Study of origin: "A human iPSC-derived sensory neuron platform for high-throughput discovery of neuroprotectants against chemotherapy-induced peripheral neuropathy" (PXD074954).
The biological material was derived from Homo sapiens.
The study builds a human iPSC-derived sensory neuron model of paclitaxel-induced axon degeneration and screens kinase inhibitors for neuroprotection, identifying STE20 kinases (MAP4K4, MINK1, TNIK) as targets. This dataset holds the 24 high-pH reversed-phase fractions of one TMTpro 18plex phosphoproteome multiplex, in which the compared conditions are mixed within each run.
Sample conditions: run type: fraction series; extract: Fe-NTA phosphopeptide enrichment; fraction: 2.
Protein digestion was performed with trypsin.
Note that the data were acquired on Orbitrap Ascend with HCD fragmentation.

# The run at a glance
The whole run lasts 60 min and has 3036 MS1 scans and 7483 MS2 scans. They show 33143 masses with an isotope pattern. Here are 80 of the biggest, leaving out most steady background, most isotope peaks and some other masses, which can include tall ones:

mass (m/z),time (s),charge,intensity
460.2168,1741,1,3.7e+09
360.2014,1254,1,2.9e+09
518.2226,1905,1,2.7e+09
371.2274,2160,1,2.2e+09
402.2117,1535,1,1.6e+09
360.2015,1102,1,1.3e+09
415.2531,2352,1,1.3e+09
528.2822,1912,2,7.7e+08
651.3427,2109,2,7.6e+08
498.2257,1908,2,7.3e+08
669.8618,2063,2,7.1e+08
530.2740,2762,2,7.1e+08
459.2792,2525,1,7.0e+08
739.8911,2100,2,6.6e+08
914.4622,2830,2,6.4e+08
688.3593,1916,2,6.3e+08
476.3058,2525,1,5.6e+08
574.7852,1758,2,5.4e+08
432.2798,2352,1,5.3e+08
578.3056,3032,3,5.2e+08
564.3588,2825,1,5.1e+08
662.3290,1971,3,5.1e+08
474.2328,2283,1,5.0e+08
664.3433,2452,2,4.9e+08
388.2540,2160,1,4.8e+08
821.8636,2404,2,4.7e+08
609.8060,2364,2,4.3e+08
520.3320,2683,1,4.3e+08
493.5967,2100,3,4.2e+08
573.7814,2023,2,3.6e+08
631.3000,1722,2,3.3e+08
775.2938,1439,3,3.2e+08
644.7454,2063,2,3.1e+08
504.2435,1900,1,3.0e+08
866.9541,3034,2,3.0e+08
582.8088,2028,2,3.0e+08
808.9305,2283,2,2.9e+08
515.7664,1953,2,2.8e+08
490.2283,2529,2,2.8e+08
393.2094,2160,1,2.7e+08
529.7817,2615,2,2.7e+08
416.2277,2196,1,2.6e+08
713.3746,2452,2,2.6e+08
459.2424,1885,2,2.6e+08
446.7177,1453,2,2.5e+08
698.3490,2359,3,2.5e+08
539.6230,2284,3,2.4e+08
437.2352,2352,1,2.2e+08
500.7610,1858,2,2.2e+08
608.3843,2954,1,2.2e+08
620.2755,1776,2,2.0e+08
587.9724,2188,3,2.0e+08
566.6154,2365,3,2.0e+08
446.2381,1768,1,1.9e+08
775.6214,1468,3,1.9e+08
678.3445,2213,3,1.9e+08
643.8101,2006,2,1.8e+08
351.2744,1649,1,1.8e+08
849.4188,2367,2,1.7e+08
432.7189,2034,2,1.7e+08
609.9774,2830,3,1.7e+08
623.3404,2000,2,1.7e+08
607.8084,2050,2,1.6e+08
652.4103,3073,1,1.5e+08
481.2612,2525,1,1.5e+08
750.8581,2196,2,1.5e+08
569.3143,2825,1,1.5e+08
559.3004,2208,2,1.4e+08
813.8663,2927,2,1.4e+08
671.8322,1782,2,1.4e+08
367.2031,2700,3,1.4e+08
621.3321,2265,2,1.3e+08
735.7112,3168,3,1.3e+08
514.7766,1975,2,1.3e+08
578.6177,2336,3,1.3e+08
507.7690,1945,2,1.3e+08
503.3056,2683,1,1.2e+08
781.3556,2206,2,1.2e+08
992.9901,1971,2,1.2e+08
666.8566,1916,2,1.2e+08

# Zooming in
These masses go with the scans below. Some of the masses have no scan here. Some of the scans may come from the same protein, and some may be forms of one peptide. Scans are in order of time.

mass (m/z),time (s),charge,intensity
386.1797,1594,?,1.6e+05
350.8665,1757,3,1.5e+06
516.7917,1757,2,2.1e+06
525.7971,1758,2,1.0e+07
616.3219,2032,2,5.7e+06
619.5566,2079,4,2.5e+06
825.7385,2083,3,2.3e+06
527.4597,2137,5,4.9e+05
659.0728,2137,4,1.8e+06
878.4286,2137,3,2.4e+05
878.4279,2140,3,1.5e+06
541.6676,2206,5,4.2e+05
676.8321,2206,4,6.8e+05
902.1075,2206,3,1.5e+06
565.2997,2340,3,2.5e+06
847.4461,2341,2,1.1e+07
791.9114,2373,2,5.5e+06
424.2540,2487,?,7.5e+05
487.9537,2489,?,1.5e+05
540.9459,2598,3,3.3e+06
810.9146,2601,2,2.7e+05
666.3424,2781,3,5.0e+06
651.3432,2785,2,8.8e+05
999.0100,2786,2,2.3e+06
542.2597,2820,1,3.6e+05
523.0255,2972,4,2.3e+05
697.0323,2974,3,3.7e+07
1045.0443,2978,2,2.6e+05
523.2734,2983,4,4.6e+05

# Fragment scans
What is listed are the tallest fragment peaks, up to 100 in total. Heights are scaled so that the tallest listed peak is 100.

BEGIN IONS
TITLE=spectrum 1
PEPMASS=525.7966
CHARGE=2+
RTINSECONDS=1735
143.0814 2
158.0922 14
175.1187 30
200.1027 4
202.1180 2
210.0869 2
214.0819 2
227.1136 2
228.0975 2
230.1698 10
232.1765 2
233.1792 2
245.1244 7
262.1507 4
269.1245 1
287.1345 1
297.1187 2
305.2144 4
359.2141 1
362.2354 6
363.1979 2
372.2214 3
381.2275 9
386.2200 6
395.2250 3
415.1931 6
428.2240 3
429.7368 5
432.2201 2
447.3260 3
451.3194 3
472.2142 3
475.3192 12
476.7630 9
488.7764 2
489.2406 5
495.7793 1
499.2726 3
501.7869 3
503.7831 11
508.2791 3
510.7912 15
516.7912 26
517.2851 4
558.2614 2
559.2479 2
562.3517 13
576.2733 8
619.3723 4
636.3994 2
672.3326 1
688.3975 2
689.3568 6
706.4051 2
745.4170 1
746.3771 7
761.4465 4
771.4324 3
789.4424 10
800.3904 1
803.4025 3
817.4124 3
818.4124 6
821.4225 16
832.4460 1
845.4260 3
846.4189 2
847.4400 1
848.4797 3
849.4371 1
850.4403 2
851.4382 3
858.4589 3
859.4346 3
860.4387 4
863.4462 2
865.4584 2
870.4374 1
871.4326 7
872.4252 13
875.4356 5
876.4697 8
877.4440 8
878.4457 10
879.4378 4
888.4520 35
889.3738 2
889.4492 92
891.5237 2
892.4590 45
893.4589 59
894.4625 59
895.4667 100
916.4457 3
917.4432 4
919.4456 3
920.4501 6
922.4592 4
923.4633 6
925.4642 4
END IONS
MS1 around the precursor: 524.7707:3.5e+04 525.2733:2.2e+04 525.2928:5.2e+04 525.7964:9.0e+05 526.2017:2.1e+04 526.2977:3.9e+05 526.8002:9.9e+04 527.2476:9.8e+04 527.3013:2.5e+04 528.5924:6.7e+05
First choice: (tmtpro)-GISGEQR - 90%
Peak assignments:
y1+: 175.1187
p-H2O++: 516.7912
y1-NH3+: 158.0922
b3+: 562.3517
b2+: 475.3192
b6+: 876.4697
y5+: 576.2733
y4++: 245.1244
b1+: 362.2354
y3-NH3+: 415.1931
y6+: 689.3568
y4+: 489.2406
b4+: 619.3723
p-NH3++: 517.2851
tag ion: 305.2144
y4-NH3+: 472.2142
a2+: 447.3260
b6-H2O+: 858.4589
a6+: 848.4797
y5-NH3+: 559.2479
y3+: 432.2201
y5-H2O+: 558.2614
y6-NH3+: 672.3326

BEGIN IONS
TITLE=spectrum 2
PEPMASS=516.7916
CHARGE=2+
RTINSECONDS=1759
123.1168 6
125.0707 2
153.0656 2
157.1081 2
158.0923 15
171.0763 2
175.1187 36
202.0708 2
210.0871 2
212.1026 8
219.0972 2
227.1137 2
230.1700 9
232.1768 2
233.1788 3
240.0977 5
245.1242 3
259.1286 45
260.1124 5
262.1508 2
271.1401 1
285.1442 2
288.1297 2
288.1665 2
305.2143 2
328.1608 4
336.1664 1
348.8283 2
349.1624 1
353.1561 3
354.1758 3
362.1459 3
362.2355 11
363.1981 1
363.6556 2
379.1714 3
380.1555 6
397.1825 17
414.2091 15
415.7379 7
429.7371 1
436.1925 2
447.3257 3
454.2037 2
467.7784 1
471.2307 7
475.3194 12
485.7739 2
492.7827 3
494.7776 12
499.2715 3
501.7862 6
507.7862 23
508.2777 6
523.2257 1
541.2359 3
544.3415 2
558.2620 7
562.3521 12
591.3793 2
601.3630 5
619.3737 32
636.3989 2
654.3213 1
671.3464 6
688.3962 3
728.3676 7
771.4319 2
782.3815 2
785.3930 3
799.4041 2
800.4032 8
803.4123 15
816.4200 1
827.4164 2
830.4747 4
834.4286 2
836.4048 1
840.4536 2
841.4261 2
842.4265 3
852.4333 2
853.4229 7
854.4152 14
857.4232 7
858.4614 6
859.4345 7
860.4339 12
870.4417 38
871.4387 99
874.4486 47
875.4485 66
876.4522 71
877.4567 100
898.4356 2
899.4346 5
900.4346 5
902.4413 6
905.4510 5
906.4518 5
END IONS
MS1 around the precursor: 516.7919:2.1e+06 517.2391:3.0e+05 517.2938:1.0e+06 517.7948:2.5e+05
Relative to scan 1, this peptide measures about 18.01 Da lighter. Recurring here: that scan's b1+, b2+, b3+, b4+ and y1+. Shifted by that mass: scan 1's b6+ to 858.4614, y3+ to 414.2091, y4+ to 471.2307, y5+ to 558.2620, y6+ to 671.3464.
First choice: (tmtpro)-GISGE(-h2o)QR - 85%
Peak assignments:
y1+: 175.1187
b4+: 619.3737
p-H2O++: 507.7862
y3-NH3+: 397.1825
y3+: 414.2091
y1-NH3+: 158.0923
b2+: 475.3194
b3+: 562.3521
b1+: 362.2355
y5+: 558.2620
y4+: 471.2307
b6+: 858.4614
p-NH3++: 508.2777
y6+: 671.3464
b4-H2O+: 601.3630
a2+: 447.3257
y5-NH3+: 541.2359
y4-NH3+: 454.2037
a4+: 591.3793
y4-H2O++: 227.1137
tag ion: 305.2143
b3-H2O+: 544.3415
b6-H2O+: 840.4536
y1-H2O+: 157.1081
y6-NH3+: 654.3213

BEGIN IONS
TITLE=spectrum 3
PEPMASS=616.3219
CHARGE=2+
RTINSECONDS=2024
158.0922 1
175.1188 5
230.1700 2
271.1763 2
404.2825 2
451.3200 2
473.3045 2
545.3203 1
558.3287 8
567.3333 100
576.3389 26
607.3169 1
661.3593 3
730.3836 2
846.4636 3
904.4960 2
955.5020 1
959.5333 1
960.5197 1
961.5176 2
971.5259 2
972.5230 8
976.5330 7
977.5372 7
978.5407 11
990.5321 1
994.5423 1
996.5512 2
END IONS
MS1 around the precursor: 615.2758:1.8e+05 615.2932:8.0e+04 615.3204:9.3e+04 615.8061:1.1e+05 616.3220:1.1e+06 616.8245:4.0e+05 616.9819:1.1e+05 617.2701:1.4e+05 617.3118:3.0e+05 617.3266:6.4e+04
First choice: (tmtpro)-VS(ph)TSGQIR - 95%
Peak assignments:
p-H3PO4++: 567.3333
y1+: 175.1188
y6+: 661.3593
b6-H3PO4+: 846.4636
y7-H3PO4+: 730.3836
b2-H3PO4+: 473.3045
b1+: 404.2825
y2-NH3+: 271.1763
p-H2O++: 607.3169
b7-H3PO4+: 959.5333
y1-NH3+: 158.0922

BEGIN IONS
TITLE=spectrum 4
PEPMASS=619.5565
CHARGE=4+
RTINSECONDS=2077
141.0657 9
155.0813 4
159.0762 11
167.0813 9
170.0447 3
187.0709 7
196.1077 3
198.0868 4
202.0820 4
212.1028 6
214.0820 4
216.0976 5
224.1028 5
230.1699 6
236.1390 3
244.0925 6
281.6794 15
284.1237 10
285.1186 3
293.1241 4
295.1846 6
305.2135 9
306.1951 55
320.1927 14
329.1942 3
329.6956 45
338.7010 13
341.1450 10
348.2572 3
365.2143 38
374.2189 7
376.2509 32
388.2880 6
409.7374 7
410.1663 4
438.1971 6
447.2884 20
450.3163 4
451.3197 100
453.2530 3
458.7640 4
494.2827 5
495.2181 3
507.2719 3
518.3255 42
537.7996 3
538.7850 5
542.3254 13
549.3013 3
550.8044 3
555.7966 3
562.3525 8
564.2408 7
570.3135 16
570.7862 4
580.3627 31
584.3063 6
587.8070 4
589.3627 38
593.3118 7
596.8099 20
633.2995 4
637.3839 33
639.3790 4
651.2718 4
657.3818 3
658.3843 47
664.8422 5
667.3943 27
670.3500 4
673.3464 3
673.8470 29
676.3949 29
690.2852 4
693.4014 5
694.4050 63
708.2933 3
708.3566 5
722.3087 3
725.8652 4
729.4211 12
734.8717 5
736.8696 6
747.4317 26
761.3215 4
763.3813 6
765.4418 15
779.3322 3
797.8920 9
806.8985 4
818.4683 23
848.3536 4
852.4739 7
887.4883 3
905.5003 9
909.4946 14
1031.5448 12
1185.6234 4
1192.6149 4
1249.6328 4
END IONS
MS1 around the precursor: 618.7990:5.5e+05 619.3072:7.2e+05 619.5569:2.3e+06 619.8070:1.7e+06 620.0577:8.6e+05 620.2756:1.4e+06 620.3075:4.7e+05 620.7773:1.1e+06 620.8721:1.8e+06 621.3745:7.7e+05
First choice: (tmtpro)-AAAASAASGS(ph)PGPGEGSAGGEK(tmtpro) - 99%
Peak assignments:
y1+: 451.3197
y4+: 694.4050
b5-H2O+: 658.3843
b3+: 518.3255
b4+: 589.3627
y3+: 637.3839
b1+: 376.2509
y2+: 580.3627
b5+: 676.3949
y12++: 673.8470
b6+: 747.4317
b7+: 818.4683
b2+: 447.2884
y10++: 596.8099
y5+: 765.4418
y2-H2O++: 281.6794
y7+: 909.4946
y4-H2O++: 338.7010
b10-H3PO4+: 1031.5448
b6-H2O+: 729.4211
internal AS: 159.0762
internal PGE: 284.1237
internal GPGE: 341.1450
internal AS-H2O: 141.0657
tag ion: 305.2135
b8+: 905.5003
y2-H2O+: 562.3525
internal GE: 187.0709
y6+: 852.4739
y5-H2O++: 374.2189
internal GEG: 244.0925
y14-H3PO4++: 736.8696
internal GPG: 212.1028
internal PGPGE: 438.1971
y12-H2O++: 664.8422
y13-H3PO4++: 708.3566
internal ASG: 216.0976
internal PG: 155.0813
y11+: 1249.6328
b12-H3PO4+: 1185.6234
internal ASG-H2O: 198.0868
y10-H2O++: 587.8070
y10+: 1192.6149
internal PGPGEG: 495.2181
b8-H2O+: 887.4883
a1+: 348.2572

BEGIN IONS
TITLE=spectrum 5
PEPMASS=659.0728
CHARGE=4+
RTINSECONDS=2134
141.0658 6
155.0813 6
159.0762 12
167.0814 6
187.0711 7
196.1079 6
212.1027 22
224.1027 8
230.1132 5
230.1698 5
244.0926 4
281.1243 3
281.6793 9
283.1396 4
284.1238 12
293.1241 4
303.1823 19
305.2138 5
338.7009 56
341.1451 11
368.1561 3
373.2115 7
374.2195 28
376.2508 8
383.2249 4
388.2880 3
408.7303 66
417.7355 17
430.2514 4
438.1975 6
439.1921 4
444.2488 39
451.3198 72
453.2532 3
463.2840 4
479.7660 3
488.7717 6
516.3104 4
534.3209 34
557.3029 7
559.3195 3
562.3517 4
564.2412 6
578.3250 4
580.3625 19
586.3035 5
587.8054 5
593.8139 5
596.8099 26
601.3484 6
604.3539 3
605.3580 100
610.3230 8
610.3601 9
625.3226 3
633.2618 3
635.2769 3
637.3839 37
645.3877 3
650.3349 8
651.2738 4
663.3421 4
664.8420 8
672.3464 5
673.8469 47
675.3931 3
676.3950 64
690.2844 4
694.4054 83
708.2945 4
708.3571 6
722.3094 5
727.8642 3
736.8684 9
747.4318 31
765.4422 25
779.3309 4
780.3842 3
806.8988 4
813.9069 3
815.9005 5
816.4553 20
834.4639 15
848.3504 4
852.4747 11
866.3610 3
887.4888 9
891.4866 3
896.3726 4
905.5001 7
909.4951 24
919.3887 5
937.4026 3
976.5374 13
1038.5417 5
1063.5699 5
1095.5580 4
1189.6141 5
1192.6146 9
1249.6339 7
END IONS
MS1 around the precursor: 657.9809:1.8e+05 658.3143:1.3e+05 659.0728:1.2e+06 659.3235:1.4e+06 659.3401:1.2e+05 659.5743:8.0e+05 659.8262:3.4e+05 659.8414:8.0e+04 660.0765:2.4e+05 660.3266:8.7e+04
Against scan 4, this peptide measures about 158.07 Da heavier. Shared peaks include that scan's y4+, y5+, y6+, y7+, y10+, y10++, y11+ and y12++. Moved by the same mass: scan 4's b2+ to 605.3580 (b4+ here), b3+ to 676.3950 (b5+ here), b4+ to 747.4318 (b6+ here), b5+ to 834.4639 (b7+ here), b6+ to 905.5001 (b8+ here).
First choice: (tmtpro)-ASAAAASAASGS(ph)PGPGEGSAGGEK(tmtpro) - 99%
Peak assignments:
b4+: 605.3580
y4+: 694.4054
y1+: 451.3198
b5+: 676.3950
y4-H2O++: 338.7009
y12++: 673.8469
y3+: 637.3839
b3+: 534.3209
b6+: 747.4318
y5-H2O++: 374.2195
y10++: 596.8099
y5+: 765.4422
y7+: 909.4951
internal GPG: 212.1027
b7-H2O+: 816.4553
y2+: 580.3625
y6-H2O++: 417.7355
b7+: 834.4639
b9+: 976.5374
internal PGE: 284.1238
internal SA: 159.0762
y6+: 852.4747
internal GPGE: 341.1451
y2-H2O++: 281.6793
b8-H2O+: 887.4888
y14-H3PO4++: 736.8684
y10+: 1192.6146
y12-H2O++: 664.8420
b1+: 376.2508
b8+: 905.5001
y11+: 1249.6339
internal GE: 187.0711
internal SA-H2O: 141.0658
y13-H3PO4++: 708.3571
internal PGPGE: 438.1975
internal PG: 155.0813
b12-H3PO4+: 1189.6141
y10-H2O++: 587.8054
y16-H3PO4++: 815.9005
b10+: 1063.5699
y8+: 1038.5417
tag ion: 305.2138
internal SAA: 230.1132
b3-H2O+: 516.3104
y2-H2O+: 562.3517
internal GEG: 244.0926
y5++: 383.2249
y9+: 1095.5580
b2+: 463.2840
y7-H2O+: 891.4866
y11++: 625.3226
y15-H3PO4++: 780.3842

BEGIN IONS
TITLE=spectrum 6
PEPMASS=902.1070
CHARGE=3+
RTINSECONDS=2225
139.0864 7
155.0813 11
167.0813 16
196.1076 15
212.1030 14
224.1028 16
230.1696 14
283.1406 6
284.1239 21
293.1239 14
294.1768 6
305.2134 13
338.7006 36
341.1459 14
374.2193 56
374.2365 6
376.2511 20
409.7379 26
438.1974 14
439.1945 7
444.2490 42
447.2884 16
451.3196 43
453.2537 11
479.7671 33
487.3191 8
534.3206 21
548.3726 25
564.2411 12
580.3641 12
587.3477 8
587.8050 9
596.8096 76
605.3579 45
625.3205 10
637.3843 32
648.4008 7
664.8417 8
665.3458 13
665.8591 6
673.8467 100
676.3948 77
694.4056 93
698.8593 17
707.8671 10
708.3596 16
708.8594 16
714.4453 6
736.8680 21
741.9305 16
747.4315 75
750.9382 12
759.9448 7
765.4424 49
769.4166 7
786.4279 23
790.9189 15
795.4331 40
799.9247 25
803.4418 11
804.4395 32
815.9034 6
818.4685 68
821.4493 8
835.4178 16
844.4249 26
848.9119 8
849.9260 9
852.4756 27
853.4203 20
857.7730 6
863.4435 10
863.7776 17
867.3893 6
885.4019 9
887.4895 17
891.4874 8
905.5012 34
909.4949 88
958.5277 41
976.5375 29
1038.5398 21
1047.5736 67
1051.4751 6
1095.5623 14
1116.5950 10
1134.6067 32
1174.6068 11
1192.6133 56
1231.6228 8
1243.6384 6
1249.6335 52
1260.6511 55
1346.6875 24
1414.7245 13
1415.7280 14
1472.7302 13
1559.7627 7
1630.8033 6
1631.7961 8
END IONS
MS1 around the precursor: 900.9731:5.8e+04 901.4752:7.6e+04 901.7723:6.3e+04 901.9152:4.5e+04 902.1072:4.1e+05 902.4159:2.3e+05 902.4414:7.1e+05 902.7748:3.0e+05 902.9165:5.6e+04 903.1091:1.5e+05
Relative to scan 5, the neutral mass is about 71.04 Da heavier. Recurring here: that scan's y7+, y8+, y9+, y10+, y10++, y11+, y11++ and y12++. Moved by the same mass: scan 5's b2+ to 534.3206 (b3+ here), b3+ to 605.3579 (b4+ here), b4+ to 676.3948 (b5+ here), b5+ to 747.4315 (b6+ here), b6+ to 818.4685 (b7+ here).
First choice: (tmtpro)-AASAAAASAASGS(ph)PGPGEGSAGGEK(tmtpro) - 99%
Peak assignments:
y12++: 673.8467
y4+: 694.4056
y7+: 909.4949
b5+: 676.3948
y10++: 596.8096
b6+: 747.4315
b7+: 818.4685
b10+: 1047.5736
y10+: 1192.6133
y5-H2O++: 374.2193
b13-H3PO4+: 1260.6511
y11+: 1249.6335
y5+: 765.4424
b4+: 605.3579
y1+: 451.3196
b9-H2O+: 958.5277
y4-H2O++: 338.7006
b8+: 905.5012
b11+: 1134.6067
y3+: 637.3843
b9+: 976.5375
y6+: 852.4756
y12+: 1346.6875
internal PGE: 284.1239
b3+: 534.3206
y14-H3PO4++: 736.8680
y8+: 1038.5398
b1+: 376.2511
b8-H2O+: 887.4895
y13-H3PO4++ iso1: 708.8594
y13-H3PO4++: 708.3596
b2+: 447.2884
b15-H3PO4+ iso1: 1415.7280
internal PGPGE: 438.1974
internal GPG: 212.1030
y9+: 1095.5623
internal GPGE: 341.1459
y14-H3PO4+: 1472.7302
b15-H3PO4+: 1414.7245
tag ion: 305.2134
y12-H2O++ iso1: 665.3458
y2+: 580.3641
y10-H2O+: 1174.6068
internal PG: 155.0813
b11-H2O+: 1116.5950
y11++: 625.3205
y10-H2O++: 587.8050
b4-H2O+: 587.3477
y7-H2O+: 891.4874
y12-H2O++: 664.8417
y11-H2O+: 1231.6228
y16-H3PO4+ iso1: 1631.7961
y15-H3PO4+: 1559.7627
a5+: 648.4008
y16-H3PO4+: 1630.8033
y16-H3PO4++: 815.9034

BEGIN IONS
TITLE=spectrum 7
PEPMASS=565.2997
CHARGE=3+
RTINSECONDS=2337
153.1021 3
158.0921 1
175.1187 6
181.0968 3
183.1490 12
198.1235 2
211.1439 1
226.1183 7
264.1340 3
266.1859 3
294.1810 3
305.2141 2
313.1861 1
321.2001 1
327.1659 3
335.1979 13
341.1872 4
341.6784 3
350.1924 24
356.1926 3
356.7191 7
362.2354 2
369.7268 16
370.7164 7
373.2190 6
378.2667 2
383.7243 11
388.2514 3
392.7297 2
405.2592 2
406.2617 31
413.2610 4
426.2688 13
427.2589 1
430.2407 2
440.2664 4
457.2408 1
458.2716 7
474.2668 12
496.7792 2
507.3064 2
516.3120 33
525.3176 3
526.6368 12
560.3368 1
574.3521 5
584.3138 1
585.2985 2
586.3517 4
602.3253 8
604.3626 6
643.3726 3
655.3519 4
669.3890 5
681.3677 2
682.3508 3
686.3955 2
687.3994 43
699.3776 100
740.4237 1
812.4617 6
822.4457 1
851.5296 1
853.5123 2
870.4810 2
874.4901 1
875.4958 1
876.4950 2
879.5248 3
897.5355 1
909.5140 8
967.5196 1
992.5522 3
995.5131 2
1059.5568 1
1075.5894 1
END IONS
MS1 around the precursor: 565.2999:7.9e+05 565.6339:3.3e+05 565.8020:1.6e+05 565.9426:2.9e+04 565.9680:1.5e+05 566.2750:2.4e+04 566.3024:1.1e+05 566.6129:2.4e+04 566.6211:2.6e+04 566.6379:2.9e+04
First choice: (tmtpro)-TPTT(ph)PLPQTPTR - 99%
Peak assignments:
y6+: 699.3776
b4-H3PO4+: 687.3994
b1+: 406.2617
y6++: 350.1924
y4+: 474.2668
internal PL-CO: 183.1490
y5+: 602.3253
y8+: 909.5140
internal PQ: 226.1183
y3+: 373.2190
y7+: 812.4617
y1+: 175.1187
b3+: 604.3626
b3-H2O+: 586.3517
y6-H2O++: 341.1872
internal PQT: 327.1659
y3-NH3+: 356.1926
y6-NH3++: 341.6784
y6-NH3+: 682.3508
y9-H3PO4+: 992.5522
y9-H3PO4++: 496.7792
b6+: 995.5131
internal PQ-CO: 198.1235
y6-H2O+: 681.3677
y5-NH3+: 585.2985
a1+: 378.2667
tag ion: 305.2141
internal PL: 211.1439
y5-H2O+: 584.3138
b6-H3PO4+: 897.5355
a6+: 967.5196
y4-NH3+: 457.2408
y1-NH3+: 158.0921

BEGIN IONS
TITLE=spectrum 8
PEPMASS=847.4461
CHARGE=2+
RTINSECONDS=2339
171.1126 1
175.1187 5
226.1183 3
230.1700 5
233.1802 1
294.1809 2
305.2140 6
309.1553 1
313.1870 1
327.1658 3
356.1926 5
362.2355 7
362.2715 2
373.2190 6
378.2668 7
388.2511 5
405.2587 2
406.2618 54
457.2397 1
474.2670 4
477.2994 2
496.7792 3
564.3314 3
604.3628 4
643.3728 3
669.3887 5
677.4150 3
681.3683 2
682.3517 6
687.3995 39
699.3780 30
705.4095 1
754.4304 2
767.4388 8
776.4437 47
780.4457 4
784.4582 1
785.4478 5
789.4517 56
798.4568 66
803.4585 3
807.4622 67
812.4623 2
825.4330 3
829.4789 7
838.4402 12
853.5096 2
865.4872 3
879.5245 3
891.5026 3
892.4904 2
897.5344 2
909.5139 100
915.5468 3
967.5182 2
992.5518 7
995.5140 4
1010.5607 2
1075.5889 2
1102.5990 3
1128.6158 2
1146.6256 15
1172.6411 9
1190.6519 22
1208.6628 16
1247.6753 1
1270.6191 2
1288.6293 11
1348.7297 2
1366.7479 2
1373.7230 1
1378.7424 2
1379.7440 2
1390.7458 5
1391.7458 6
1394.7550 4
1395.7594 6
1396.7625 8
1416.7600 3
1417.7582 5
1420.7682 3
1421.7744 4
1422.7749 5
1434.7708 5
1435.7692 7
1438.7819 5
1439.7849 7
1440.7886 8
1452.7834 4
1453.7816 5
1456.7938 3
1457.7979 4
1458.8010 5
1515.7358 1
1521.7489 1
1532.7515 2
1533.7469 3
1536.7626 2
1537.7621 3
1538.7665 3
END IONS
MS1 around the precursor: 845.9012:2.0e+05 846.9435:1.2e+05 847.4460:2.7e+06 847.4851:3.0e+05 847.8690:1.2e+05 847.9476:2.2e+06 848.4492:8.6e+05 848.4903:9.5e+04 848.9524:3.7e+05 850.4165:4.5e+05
Same neutral mass as scan 7, in a different charge state and at about the same time. Shared peaks include scan 7's b3+, b6+, y1+, y3+, y4+, y6+, y7+ and y8+.
First choice: (tmtpro)-TPTT(ph)PLPQTPTR - 99%
Peak assignments:
y8+: 909.5139
p-H3PO4++: 798.4568
b1+: 406.2618
b4-H3PO4+: 687.3995
y6+: 699.3780
y11-H3PO4+: 1190.6519
p-H2O++: 838.4402
y11+: 1288.6293
a1+: 378.2668
y9-H3PO4+: 992.5518
y3+: 373.2190
y6-NH3+: 682.3517
tag ion: 305.2140
y3-NH3+: 356.1926
y1+: 175.1187
b6+: 995.5140
y4+: 474.2670
b3+: 604.3628
y8-H2O+: 891.5026
y9-H3PO4++: 496.7792
internal PQT: 327.1658
internal PQ: 226.1183
b6-H3PO4+: 897.5344
y8-NH3+: 892.4904
y11-H2O+: 1270.6191
a6+: 967.5182
y6-H2O+: 681.3683
y7+: 812.4623
y4-NH3+: 457.2397
b5-H3PO4+: 784.4582
internal PQT-H2O: 309.1553

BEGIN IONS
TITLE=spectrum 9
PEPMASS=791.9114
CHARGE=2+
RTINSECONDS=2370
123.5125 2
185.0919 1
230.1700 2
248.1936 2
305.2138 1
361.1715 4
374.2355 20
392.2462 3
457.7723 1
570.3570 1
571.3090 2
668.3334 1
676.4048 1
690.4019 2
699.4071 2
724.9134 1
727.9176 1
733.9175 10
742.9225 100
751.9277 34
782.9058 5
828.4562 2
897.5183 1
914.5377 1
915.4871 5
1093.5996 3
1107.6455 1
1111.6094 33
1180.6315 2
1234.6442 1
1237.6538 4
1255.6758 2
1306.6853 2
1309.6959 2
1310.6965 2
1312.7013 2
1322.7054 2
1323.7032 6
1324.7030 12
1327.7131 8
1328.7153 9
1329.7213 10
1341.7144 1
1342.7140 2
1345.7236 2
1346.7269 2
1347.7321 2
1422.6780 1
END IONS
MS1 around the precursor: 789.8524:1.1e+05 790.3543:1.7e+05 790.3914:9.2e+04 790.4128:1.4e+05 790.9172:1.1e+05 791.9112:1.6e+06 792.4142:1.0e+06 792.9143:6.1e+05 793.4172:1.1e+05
First choice: (tmtpro)-S(ph)PVSTRPLPSAS - 99%
Peak assignments:
p-H3PO4++: 742.9225
y11+: 1111.6094
y9+: 915.4871
p-H2O++: 782.9058
y4+: 361.1715
y11-H2O+: 1093.5996
y8+: 828.4562
b11-H3PO4++: 690.4019
y6+: 571.3090
b3-H3PO4+: 570.3570
tag ion: 305.2138
b3+: 668.3334
internal PS: 185.0919
b6-H3PO4+: 914.5377
b6-H3PO4++: 457.7723

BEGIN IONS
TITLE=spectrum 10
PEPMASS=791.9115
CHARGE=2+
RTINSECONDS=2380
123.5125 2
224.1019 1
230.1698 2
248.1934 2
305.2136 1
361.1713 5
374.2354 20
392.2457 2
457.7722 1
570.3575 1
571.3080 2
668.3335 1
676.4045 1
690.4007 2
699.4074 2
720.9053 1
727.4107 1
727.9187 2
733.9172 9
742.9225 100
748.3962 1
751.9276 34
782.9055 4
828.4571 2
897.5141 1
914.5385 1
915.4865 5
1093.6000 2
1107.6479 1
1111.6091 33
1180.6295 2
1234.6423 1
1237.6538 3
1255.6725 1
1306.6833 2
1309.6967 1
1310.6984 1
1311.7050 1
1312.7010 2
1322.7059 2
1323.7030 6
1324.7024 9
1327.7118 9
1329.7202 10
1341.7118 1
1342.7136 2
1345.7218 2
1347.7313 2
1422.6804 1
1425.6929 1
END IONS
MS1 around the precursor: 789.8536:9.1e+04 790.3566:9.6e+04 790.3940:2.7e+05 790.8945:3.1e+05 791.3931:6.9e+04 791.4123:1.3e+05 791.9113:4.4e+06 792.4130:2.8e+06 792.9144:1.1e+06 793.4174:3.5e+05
Same precursor as scan 9 and at about the same time. Recurring here: scan 9's b3+, y4+, y6+, y8+, y9+ and y11+.
First choice: (tmtpro)-S(ph)PVSTRPLPSAS - 99%
Peak assignments:
p-H3PO4++: 742.9225
y11+: 1111.6091
y9+: 915.4865
y4+: 361.1713
p-H2O++: 782.9055
y8+: 828.4571
b11-H3PO4++: 690.4007
y11-H2O+: 1093.6000
y6+: 571.3080
b3+: 668.3335
b6-H3PO4++: 457.7722
b3-H3PO4+: 570.3575
tag ion: 305.2136
b6-H3PO4+: 914.5385
y7+: 727.4107

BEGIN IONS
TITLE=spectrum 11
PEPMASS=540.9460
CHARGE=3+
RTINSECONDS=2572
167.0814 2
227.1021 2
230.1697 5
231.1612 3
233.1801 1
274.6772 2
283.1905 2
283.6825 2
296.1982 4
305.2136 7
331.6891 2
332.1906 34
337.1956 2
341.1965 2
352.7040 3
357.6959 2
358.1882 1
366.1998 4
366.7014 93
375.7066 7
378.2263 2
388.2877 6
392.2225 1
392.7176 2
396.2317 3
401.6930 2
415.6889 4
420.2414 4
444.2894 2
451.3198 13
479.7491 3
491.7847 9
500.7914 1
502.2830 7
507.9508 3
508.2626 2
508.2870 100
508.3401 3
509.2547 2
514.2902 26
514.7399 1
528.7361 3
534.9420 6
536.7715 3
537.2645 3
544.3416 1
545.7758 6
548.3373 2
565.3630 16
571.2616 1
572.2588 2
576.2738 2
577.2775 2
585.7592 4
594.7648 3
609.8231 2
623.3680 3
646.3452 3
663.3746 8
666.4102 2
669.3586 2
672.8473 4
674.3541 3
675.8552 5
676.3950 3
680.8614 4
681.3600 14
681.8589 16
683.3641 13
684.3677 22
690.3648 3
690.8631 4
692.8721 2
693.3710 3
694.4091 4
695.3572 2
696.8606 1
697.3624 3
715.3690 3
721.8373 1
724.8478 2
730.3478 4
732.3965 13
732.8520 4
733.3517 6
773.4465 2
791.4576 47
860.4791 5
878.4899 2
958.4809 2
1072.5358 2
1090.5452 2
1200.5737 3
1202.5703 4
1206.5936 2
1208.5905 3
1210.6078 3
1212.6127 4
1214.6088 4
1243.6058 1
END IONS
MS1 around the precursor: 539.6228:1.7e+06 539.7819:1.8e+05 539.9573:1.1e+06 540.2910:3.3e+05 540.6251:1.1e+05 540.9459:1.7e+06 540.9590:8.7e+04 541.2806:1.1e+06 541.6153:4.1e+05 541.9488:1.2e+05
First choice: (tmtpro)-RSDS(ph)PENK(tmtpro) - 99%
Peak assignments:
p-H3PO4+++: 508.2870
b4-H3PO4++: 366.7014
y4+: 791.4576
b3++: 332.1906
y2+: 565.3630
b4-H3PO4+: 732.3965
y1+: 451.3198
b3+: 663.3746
tag ion: 305.2136
p-H2O+++: 534.9420
y5-H3PO4+: 860.4791
b4++: 415.6889
b7++: 585.7592
y3+: 694.4091
y3-H2O+: 676.3950
y4++: 396.2317
b3-NH3+: 646.3452
b6++: 528.7361
b1++: 231.1612
b7-H3PO4++: 536.7715
b6-H3PO4++: 479.7491
internal PE: 227.1021
y4-H2O+: 773.4465
b2++: 274.6772
b7-H3PO4+: 1072.5358

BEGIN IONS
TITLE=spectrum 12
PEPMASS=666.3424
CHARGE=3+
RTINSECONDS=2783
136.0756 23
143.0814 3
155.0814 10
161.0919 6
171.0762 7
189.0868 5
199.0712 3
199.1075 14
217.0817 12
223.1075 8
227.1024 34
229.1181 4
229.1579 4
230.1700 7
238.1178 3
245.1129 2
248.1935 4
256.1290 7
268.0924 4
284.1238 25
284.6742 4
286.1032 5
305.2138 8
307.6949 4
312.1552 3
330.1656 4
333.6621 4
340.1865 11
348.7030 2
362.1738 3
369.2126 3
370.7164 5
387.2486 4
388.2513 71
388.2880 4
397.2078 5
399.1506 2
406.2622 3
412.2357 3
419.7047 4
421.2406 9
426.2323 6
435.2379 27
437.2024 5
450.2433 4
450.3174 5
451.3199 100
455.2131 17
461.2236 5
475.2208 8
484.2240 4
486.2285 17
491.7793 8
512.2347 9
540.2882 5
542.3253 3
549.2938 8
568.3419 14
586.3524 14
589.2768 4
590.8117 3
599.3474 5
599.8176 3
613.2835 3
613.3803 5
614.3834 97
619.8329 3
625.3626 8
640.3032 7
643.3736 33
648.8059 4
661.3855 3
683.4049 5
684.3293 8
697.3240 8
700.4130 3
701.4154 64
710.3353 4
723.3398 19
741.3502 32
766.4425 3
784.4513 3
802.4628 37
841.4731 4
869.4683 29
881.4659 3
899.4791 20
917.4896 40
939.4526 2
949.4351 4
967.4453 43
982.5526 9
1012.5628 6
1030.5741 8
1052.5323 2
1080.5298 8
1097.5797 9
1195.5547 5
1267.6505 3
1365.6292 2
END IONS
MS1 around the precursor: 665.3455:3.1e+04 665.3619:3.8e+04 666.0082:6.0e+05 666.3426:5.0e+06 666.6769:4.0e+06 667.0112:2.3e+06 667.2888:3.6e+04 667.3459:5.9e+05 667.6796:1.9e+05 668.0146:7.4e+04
First choice: (tmtpro)-T(ph)PTGPELDTSYK(tmtpro) - 99%
Peak assignments:
y1+: 451.3199
y2+: 614.3834
y3+: 701.4154
b6+: 967.4453
y5+: 917.4896
y4+: 802.4628
internal PE: 227.1024
b4-H3PO4+: 643.3736
b4+: 741.3502
b6-H3PO4+: 869.4683
internal GPE: 284.1238
imm. Y: 136.0756
y5-H2O+: 899.4791
b4-H2O+: 723.3398
internal PELD: 455.2131
b1+: 486.2285
b3-H3PO4+: 586.3524
internal PT: 199.1075
internal DT: 217.0817
internal PEL: 340.1865
internal GP: 155.0814
b7-H3PO4+: 982.5526
b8-H3PO4+: 1097.5797
b3+: 684.3293
b7+: 1080.5298
y6+: 1030.5741
tag ion: 305.2138
internal PTG: 256.1290
internal TS-H2O: 171.0762
y6-H2O+: 1012.5628
internal TS-CO: 161.0919
internal TS: 189.0868
b8+: 1195.5547
y3-H2O+: 683.4049
internal GPEL: 397.2078
y5-H2O++: 450.2433
internal LDT: 330.1656
y2++: 307.6949
internal LD: 229.1181
b6-H2O+: 949.4351
internal LDT-H2O: 312.1552
internal DT-H2O: 199.0712
y8-H2O++: 619.8329
y4-H2O+: 784.4513
internal PTG-H2O: 238.1178
a7+: 1052.5323
b10-H2O+: 1365.6292
a6+: 939.4526

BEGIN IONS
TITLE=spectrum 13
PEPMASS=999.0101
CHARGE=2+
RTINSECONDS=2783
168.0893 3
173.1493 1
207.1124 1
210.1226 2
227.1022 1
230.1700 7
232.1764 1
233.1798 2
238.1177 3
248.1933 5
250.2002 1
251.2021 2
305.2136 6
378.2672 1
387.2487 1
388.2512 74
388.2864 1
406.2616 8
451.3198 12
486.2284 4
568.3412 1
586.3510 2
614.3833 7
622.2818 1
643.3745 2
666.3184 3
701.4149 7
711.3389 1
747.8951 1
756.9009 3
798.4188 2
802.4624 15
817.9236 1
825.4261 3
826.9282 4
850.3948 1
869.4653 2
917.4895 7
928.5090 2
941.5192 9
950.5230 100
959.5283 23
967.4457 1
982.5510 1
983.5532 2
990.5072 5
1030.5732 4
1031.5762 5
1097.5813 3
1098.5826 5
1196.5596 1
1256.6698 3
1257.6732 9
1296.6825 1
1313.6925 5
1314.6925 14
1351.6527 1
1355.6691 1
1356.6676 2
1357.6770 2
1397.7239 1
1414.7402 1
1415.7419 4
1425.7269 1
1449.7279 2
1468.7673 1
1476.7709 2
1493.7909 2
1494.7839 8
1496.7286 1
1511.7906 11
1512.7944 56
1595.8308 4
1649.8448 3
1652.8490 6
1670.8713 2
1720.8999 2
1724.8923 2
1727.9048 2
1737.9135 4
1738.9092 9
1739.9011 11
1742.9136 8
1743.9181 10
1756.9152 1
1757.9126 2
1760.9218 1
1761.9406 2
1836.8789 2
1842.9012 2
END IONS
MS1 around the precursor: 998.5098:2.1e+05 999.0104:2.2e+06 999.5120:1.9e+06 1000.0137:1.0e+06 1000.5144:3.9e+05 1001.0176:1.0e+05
Same neutral mass as scan 12, at another charge and at about the same time. Shared peaks include that scan's b1+, b6+, y1+, y2+, y3+, y4+, y5+ and y6+.
First choice: (tmtpro)-T(ph)PTGPELDTSYK(tmtpro) - 99%
Peak assignments:
y4+: 802.4624
y1+: 451.3198
y11+: 1511.7906
y5+: 917.4895
y2+: 614.3833
y3+: 701.4149
tag ion: 305.2136
y9+: 1313.6925
b1+: 486.2284
y6+: 1030.5732
b3-H2O+: 666.3184
y8+: 1256.6698
b8-H3PO4+: 1097.5813
b3-H3PO4+: 586.3510
b4-H3PO4+: 643.3745
b7-H3PO4+ iso1: 983.5532
y11-H2O+: 1493.7909
b6-H3PO4+: 869.4653
b7-H3PO4+: 982.5510
y10+: 1414.7402
b6+: 967.4457
y10-NH3+: 1397.7239

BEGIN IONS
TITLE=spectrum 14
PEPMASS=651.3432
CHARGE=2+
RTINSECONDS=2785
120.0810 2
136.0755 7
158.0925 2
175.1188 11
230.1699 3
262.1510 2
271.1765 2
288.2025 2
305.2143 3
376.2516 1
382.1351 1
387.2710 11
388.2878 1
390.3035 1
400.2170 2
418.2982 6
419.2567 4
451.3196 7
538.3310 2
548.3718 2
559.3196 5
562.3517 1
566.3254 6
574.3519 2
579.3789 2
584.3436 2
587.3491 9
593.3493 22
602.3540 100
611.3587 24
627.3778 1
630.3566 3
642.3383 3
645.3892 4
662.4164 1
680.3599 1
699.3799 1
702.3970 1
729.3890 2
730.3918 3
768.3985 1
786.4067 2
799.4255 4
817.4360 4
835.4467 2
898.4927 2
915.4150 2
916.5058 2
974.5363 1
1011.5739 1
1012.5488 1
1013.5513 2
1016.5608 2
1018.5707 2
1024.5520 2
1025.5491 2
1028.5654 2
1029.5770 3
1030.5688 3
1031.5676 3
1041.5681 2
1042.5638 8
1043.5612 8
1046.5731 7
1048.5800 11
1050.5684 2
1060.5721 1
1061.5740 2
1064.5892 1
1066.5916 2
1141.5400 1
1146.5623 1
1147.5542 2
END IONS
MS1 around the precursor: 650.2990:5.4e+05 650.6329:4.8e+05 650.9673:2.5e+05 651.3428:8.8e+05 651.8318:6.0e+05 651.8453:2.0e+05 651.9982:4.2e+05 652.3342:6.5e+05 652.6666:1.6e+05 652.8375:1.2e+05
First choice: (tmtpro)-LSS(ph)QDVLR - 80%; or (tmtpro)-LS(ph)SQDVLR - 20%
The peaks do not settle the modification site.
Peak assignments for the first candidate:
p-H3PO4++: 602.3540
y1+: 175.1188
y3+: 387.2710
b1+: 418.2982
b5-H3PO4+: 817.4360
tag ion: 305.2143
y5+: 630.3566
p-H2O++: 642.3383
y7-H3PO4+: 786.4067
b3-H3PO4+: 574.3519
b6-H3PO4+: 916.5058
b5+: 915.4150
y2-NH3+: 271.1765
y1-NH3+: 158.0925
y2+: 288.2025
a1+: 390.3035
y6-H3PO4+: 699.3799

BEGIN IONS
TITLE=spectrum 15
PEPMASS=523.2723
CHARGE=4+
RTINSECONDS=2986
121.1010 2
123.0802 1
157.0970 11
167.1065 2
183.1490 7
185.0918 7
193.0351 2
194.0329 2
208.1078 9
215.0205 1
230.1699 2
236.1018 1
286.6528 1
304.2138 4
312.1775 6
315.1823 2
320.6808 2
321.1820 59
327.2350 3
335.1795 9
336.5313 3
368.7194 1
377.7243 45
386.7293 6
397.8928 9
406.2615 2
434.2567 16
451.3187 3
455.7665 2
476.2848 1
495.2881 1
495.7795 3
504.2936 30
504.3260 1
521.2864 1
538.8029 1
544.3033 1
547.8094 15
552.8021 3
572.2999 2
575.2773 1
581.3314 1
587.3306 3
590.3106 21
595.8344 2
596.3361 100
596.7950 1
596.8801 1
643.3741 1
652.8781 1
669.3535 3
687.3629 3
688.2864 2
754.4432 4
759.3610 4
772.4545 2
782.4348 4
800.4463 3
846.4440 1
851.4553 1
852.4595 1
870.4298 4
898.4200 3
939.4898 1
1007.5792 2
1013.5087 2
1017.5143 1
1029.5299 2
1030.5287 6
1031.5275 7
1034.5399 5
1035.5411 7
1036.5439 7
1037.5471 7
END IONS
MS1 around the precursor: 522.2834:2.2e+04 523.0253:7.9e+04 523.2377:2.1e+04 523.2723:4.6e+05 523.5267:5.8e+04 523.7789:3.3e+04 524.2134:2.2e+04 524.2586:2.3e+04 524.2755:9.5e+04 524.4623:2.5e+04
First choice: (tmtpro)-ESS(ph)PIPSPTSDRK(tmtpro) with an M+1 precursor - 90%
Peak assignments:
y8++: 596.3361
y6++: 504.2936
b3-H3PO4+: 590.3106
b1+: 434.2567
y7++: 547.8094
internal PS-CO: 157.0970
y8+++: 397.8928
internal PS: 185.0918
y2++: 304.2138
a5+: 870.4298
b5+: 898.4200
y8-H2O++: 587.3306
y6-NH3++: 495.7795
y6+++: 336.5313
b4-H3PO4+: 687.3629
b5-H3PO4+: 800.4463
y1+: 451.3187
y5++: 455.7665
y6+: 1007.5792
b3+: 688.2864
a1+: 406.2615
y9++: 652.8781
y7-H2O++: 538.8029
y6-H2O++: 495.2881
b2+: 521.2864

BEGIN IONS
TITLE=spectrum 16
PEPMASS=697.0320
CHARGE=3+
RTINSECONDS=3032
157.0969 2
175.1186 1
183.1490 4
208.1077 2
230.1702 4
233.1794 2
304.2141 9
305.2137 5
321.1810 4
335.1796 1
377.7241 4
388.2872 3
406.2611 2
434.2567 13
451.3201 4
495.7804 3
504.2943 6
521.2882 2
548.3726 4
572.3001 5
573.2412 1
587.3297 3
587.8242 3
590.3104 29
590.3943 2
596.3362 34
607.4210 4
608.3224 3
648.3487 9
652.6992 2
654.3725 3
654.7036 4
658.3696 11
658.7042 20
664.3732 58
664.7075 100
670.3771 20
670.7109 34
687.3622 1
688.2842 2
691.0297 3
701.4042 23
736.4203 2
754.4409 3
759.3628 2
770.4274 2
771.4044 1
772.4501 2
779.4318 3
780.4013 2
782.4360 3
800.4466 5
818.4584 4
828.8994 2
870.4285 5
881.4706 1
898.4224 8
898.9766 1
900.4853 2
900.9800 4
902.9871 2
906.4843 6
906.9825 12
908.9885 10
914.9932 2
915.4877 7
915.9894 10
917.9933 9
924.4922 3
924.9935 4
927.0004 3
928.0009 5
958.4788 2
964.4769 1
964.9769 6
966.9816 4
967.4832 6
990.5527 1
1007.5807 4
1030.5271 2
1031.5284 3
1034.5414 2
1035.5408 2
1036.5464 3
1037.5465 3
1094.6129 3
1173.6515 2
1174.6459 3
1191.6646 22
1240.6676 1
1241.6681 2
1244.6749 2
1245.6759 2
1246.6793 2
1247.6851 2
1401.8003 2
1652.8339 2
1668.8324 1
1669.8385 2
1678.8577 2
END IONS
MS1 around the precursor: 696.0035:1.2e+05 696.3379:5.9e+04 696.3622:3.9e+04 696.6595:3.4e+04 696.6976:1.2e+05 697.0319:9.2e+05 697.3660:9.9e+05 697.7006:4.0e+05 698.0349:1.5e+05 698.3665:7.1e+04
First choice: (tmtpro)-ESS(ph)PIPSPTSDRK(tmtpro) - 99%
Peak assignments:
p-H3PO4+++ iso1: 664.7075
p-H3PO4+++: 664.3732
y8++: 596.3362
b3-H3PO4+: 590.3104
y10++: 701.4042
y8+: 1191.6646
b1+: 434.2567
y2++: 304.2141
b5+: 898.4224
y6++: 504.2943
a5+: 870.4285
b5-H3PO4+: 800.4466
tag ion: 305.2137
y6+: 1007.5807
y1+: 451.3201
y2+: 607.4210
y8-NH3+: 1174.6459
y8-NH3++: 587.8242
y6-NH3++: 495.7804
y8-H2O++: 587.3297
y7+: 1094.6129
y12-H3PO4++: 779.4318
p-H2O+++: 691.0297
b2+: 521.2882
b3+: 688.2842
a1+: 406.2611
y8-H2O+: 1173.6515
y10+: 1401.8003
y2-NH3+: 590.3943
y6-NH3+: 990.5527
b4-H3PO4+: 687.3622

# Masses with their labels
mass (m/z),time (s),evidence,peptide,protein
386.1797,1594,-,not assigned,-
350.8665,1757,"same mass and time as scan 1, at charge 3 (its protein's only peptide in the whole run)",(tmtpro)-GISGEQR,NLRP5 (rests on one peptide)
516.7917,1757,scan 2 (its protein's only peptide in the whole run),(tmtpro)-GISGE(-h2o)QR,NLRP5 (rests on one peptide)
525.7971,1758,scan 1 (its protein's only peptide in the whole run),(tmtpro)-GISGEQR,NLRP5 (rests on one peptide)
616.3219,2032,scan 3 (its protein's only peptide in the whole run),(tmtpro)-VS(ph)TSGQIR,DGKH (or a close relative) (rests on one peptide)
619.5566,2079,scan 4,(tmtpro)-AAAASAASGS(ph)PGPGEGSAGGEK(tmtpro),TRIM28
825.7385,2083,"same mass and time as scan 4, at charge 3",(tmtpro)-AAAASAASGS(ph)PGPGEGSAGGEK(tmtpro),TRIM28
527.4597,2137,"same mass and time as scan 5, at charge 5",(tmtpro)-ASAAAASAASGS(ph)PGPGEGSAGGEK(tmtpro),TRIM28
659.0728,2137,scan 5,(tmtpro)-ASAAAASAASGS(ph)PGPGEGSAGGEK(tmtpro),TRIM28
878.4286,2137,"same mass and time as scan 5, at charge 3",(tmtpro)-ASAAAASAASGS(ph)PGPGEGSAGGEK(tmtpro),TRIM28
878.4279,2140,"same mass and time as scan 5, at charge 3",(tmtpro)-ASAAAASAASGS(ph)PGPGEGSAGGEK(tmtpro),TRIM28
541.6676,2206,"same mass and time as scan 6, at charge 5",(tmtpro)-AASAAAASAASGS(ph)PGPGEGSAGGEK(tmtpro),TRIM28
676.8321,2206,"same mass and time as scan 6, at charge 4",(tmtpro)-AASAAAASAASGS(ph)PGPGEGSAGGEK(tmtpro),TRIM28
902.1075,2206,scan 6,(tmtpro)-AASAAAASAASGS(ph)PGPGEGSAGGEK(tmtpro),TRIM28
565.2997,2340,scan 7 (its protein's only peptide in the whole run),(tmtpro)-TPTT(ph)PLPQTPTR,FRS2 (rests on one peptide)
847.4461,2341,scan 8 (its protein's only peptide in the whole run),(tmtpro)-TPTT(ph)PLPQTPTR,FRS2 (rests on one peptide)
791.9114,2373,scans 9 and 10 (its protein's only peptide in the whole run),(tmtpro)-S(ph)PVSTRPLPSAS,LSM14A (rests on one peptide)
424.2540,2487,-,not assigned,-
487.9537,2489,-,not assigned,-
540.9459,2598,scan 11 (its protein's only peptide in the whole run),(tmtpro)-RSDS(ph)PENK(tmtpro),WAC (rests on one peptide)
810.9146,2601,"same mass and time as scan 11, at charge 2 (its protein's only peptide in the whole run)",(tmtpro)-RSDS(ph)PENK(tmtpro),WAC (rests on one peptide)
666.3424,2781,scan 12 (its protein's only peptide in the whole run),(tmtpro)-T(ph)PTGPELDTSYK(tmtpro),SYNE1 (rests on one peptide)
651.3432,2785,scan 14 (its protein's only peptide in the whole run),(tmtpro)-LSS(ph)QDVLR (site uncertain),KAT6A (rests on one peptide)
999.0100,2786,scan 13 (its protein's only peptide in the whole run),(tmtpro)-T(ph)PTGPELDTSYK(tmtpro),SYNE1 (rests on one peptide)
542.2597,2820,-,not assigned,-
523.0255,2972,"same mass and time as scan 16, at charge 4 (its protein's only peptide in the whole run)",(tmtpro)-ESS(ph)PIPSPTSDRK(tmtpro),SPTBN1 (rests on one peptide)
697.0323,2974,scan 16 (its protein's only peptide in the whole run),(tmtpro)-ESS(ph)PIPSPTSDRK(tmtpro),SPTBN1 (rests on one peptide)
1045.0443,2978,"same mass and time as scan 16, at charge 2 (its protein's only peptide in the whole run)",(tmtpro)-ESS(ph)PIPSPTSDRK(tmtpro),SPTBN1 (rests on one peptide)
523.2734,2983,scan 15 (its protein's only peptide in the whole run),(tmtpro)-ESS(ph)PIPSPTSDRK(tmtpro) with an M+1 precursor,SPTBN1 (rests on one peptide)

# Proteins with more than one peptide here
- Scans 4, 5 and 6: 3 peptides of Transcription intermediary factor 1-beta (TRIM28, Q13263). These scans cover residues 7-31 of its 835 residues.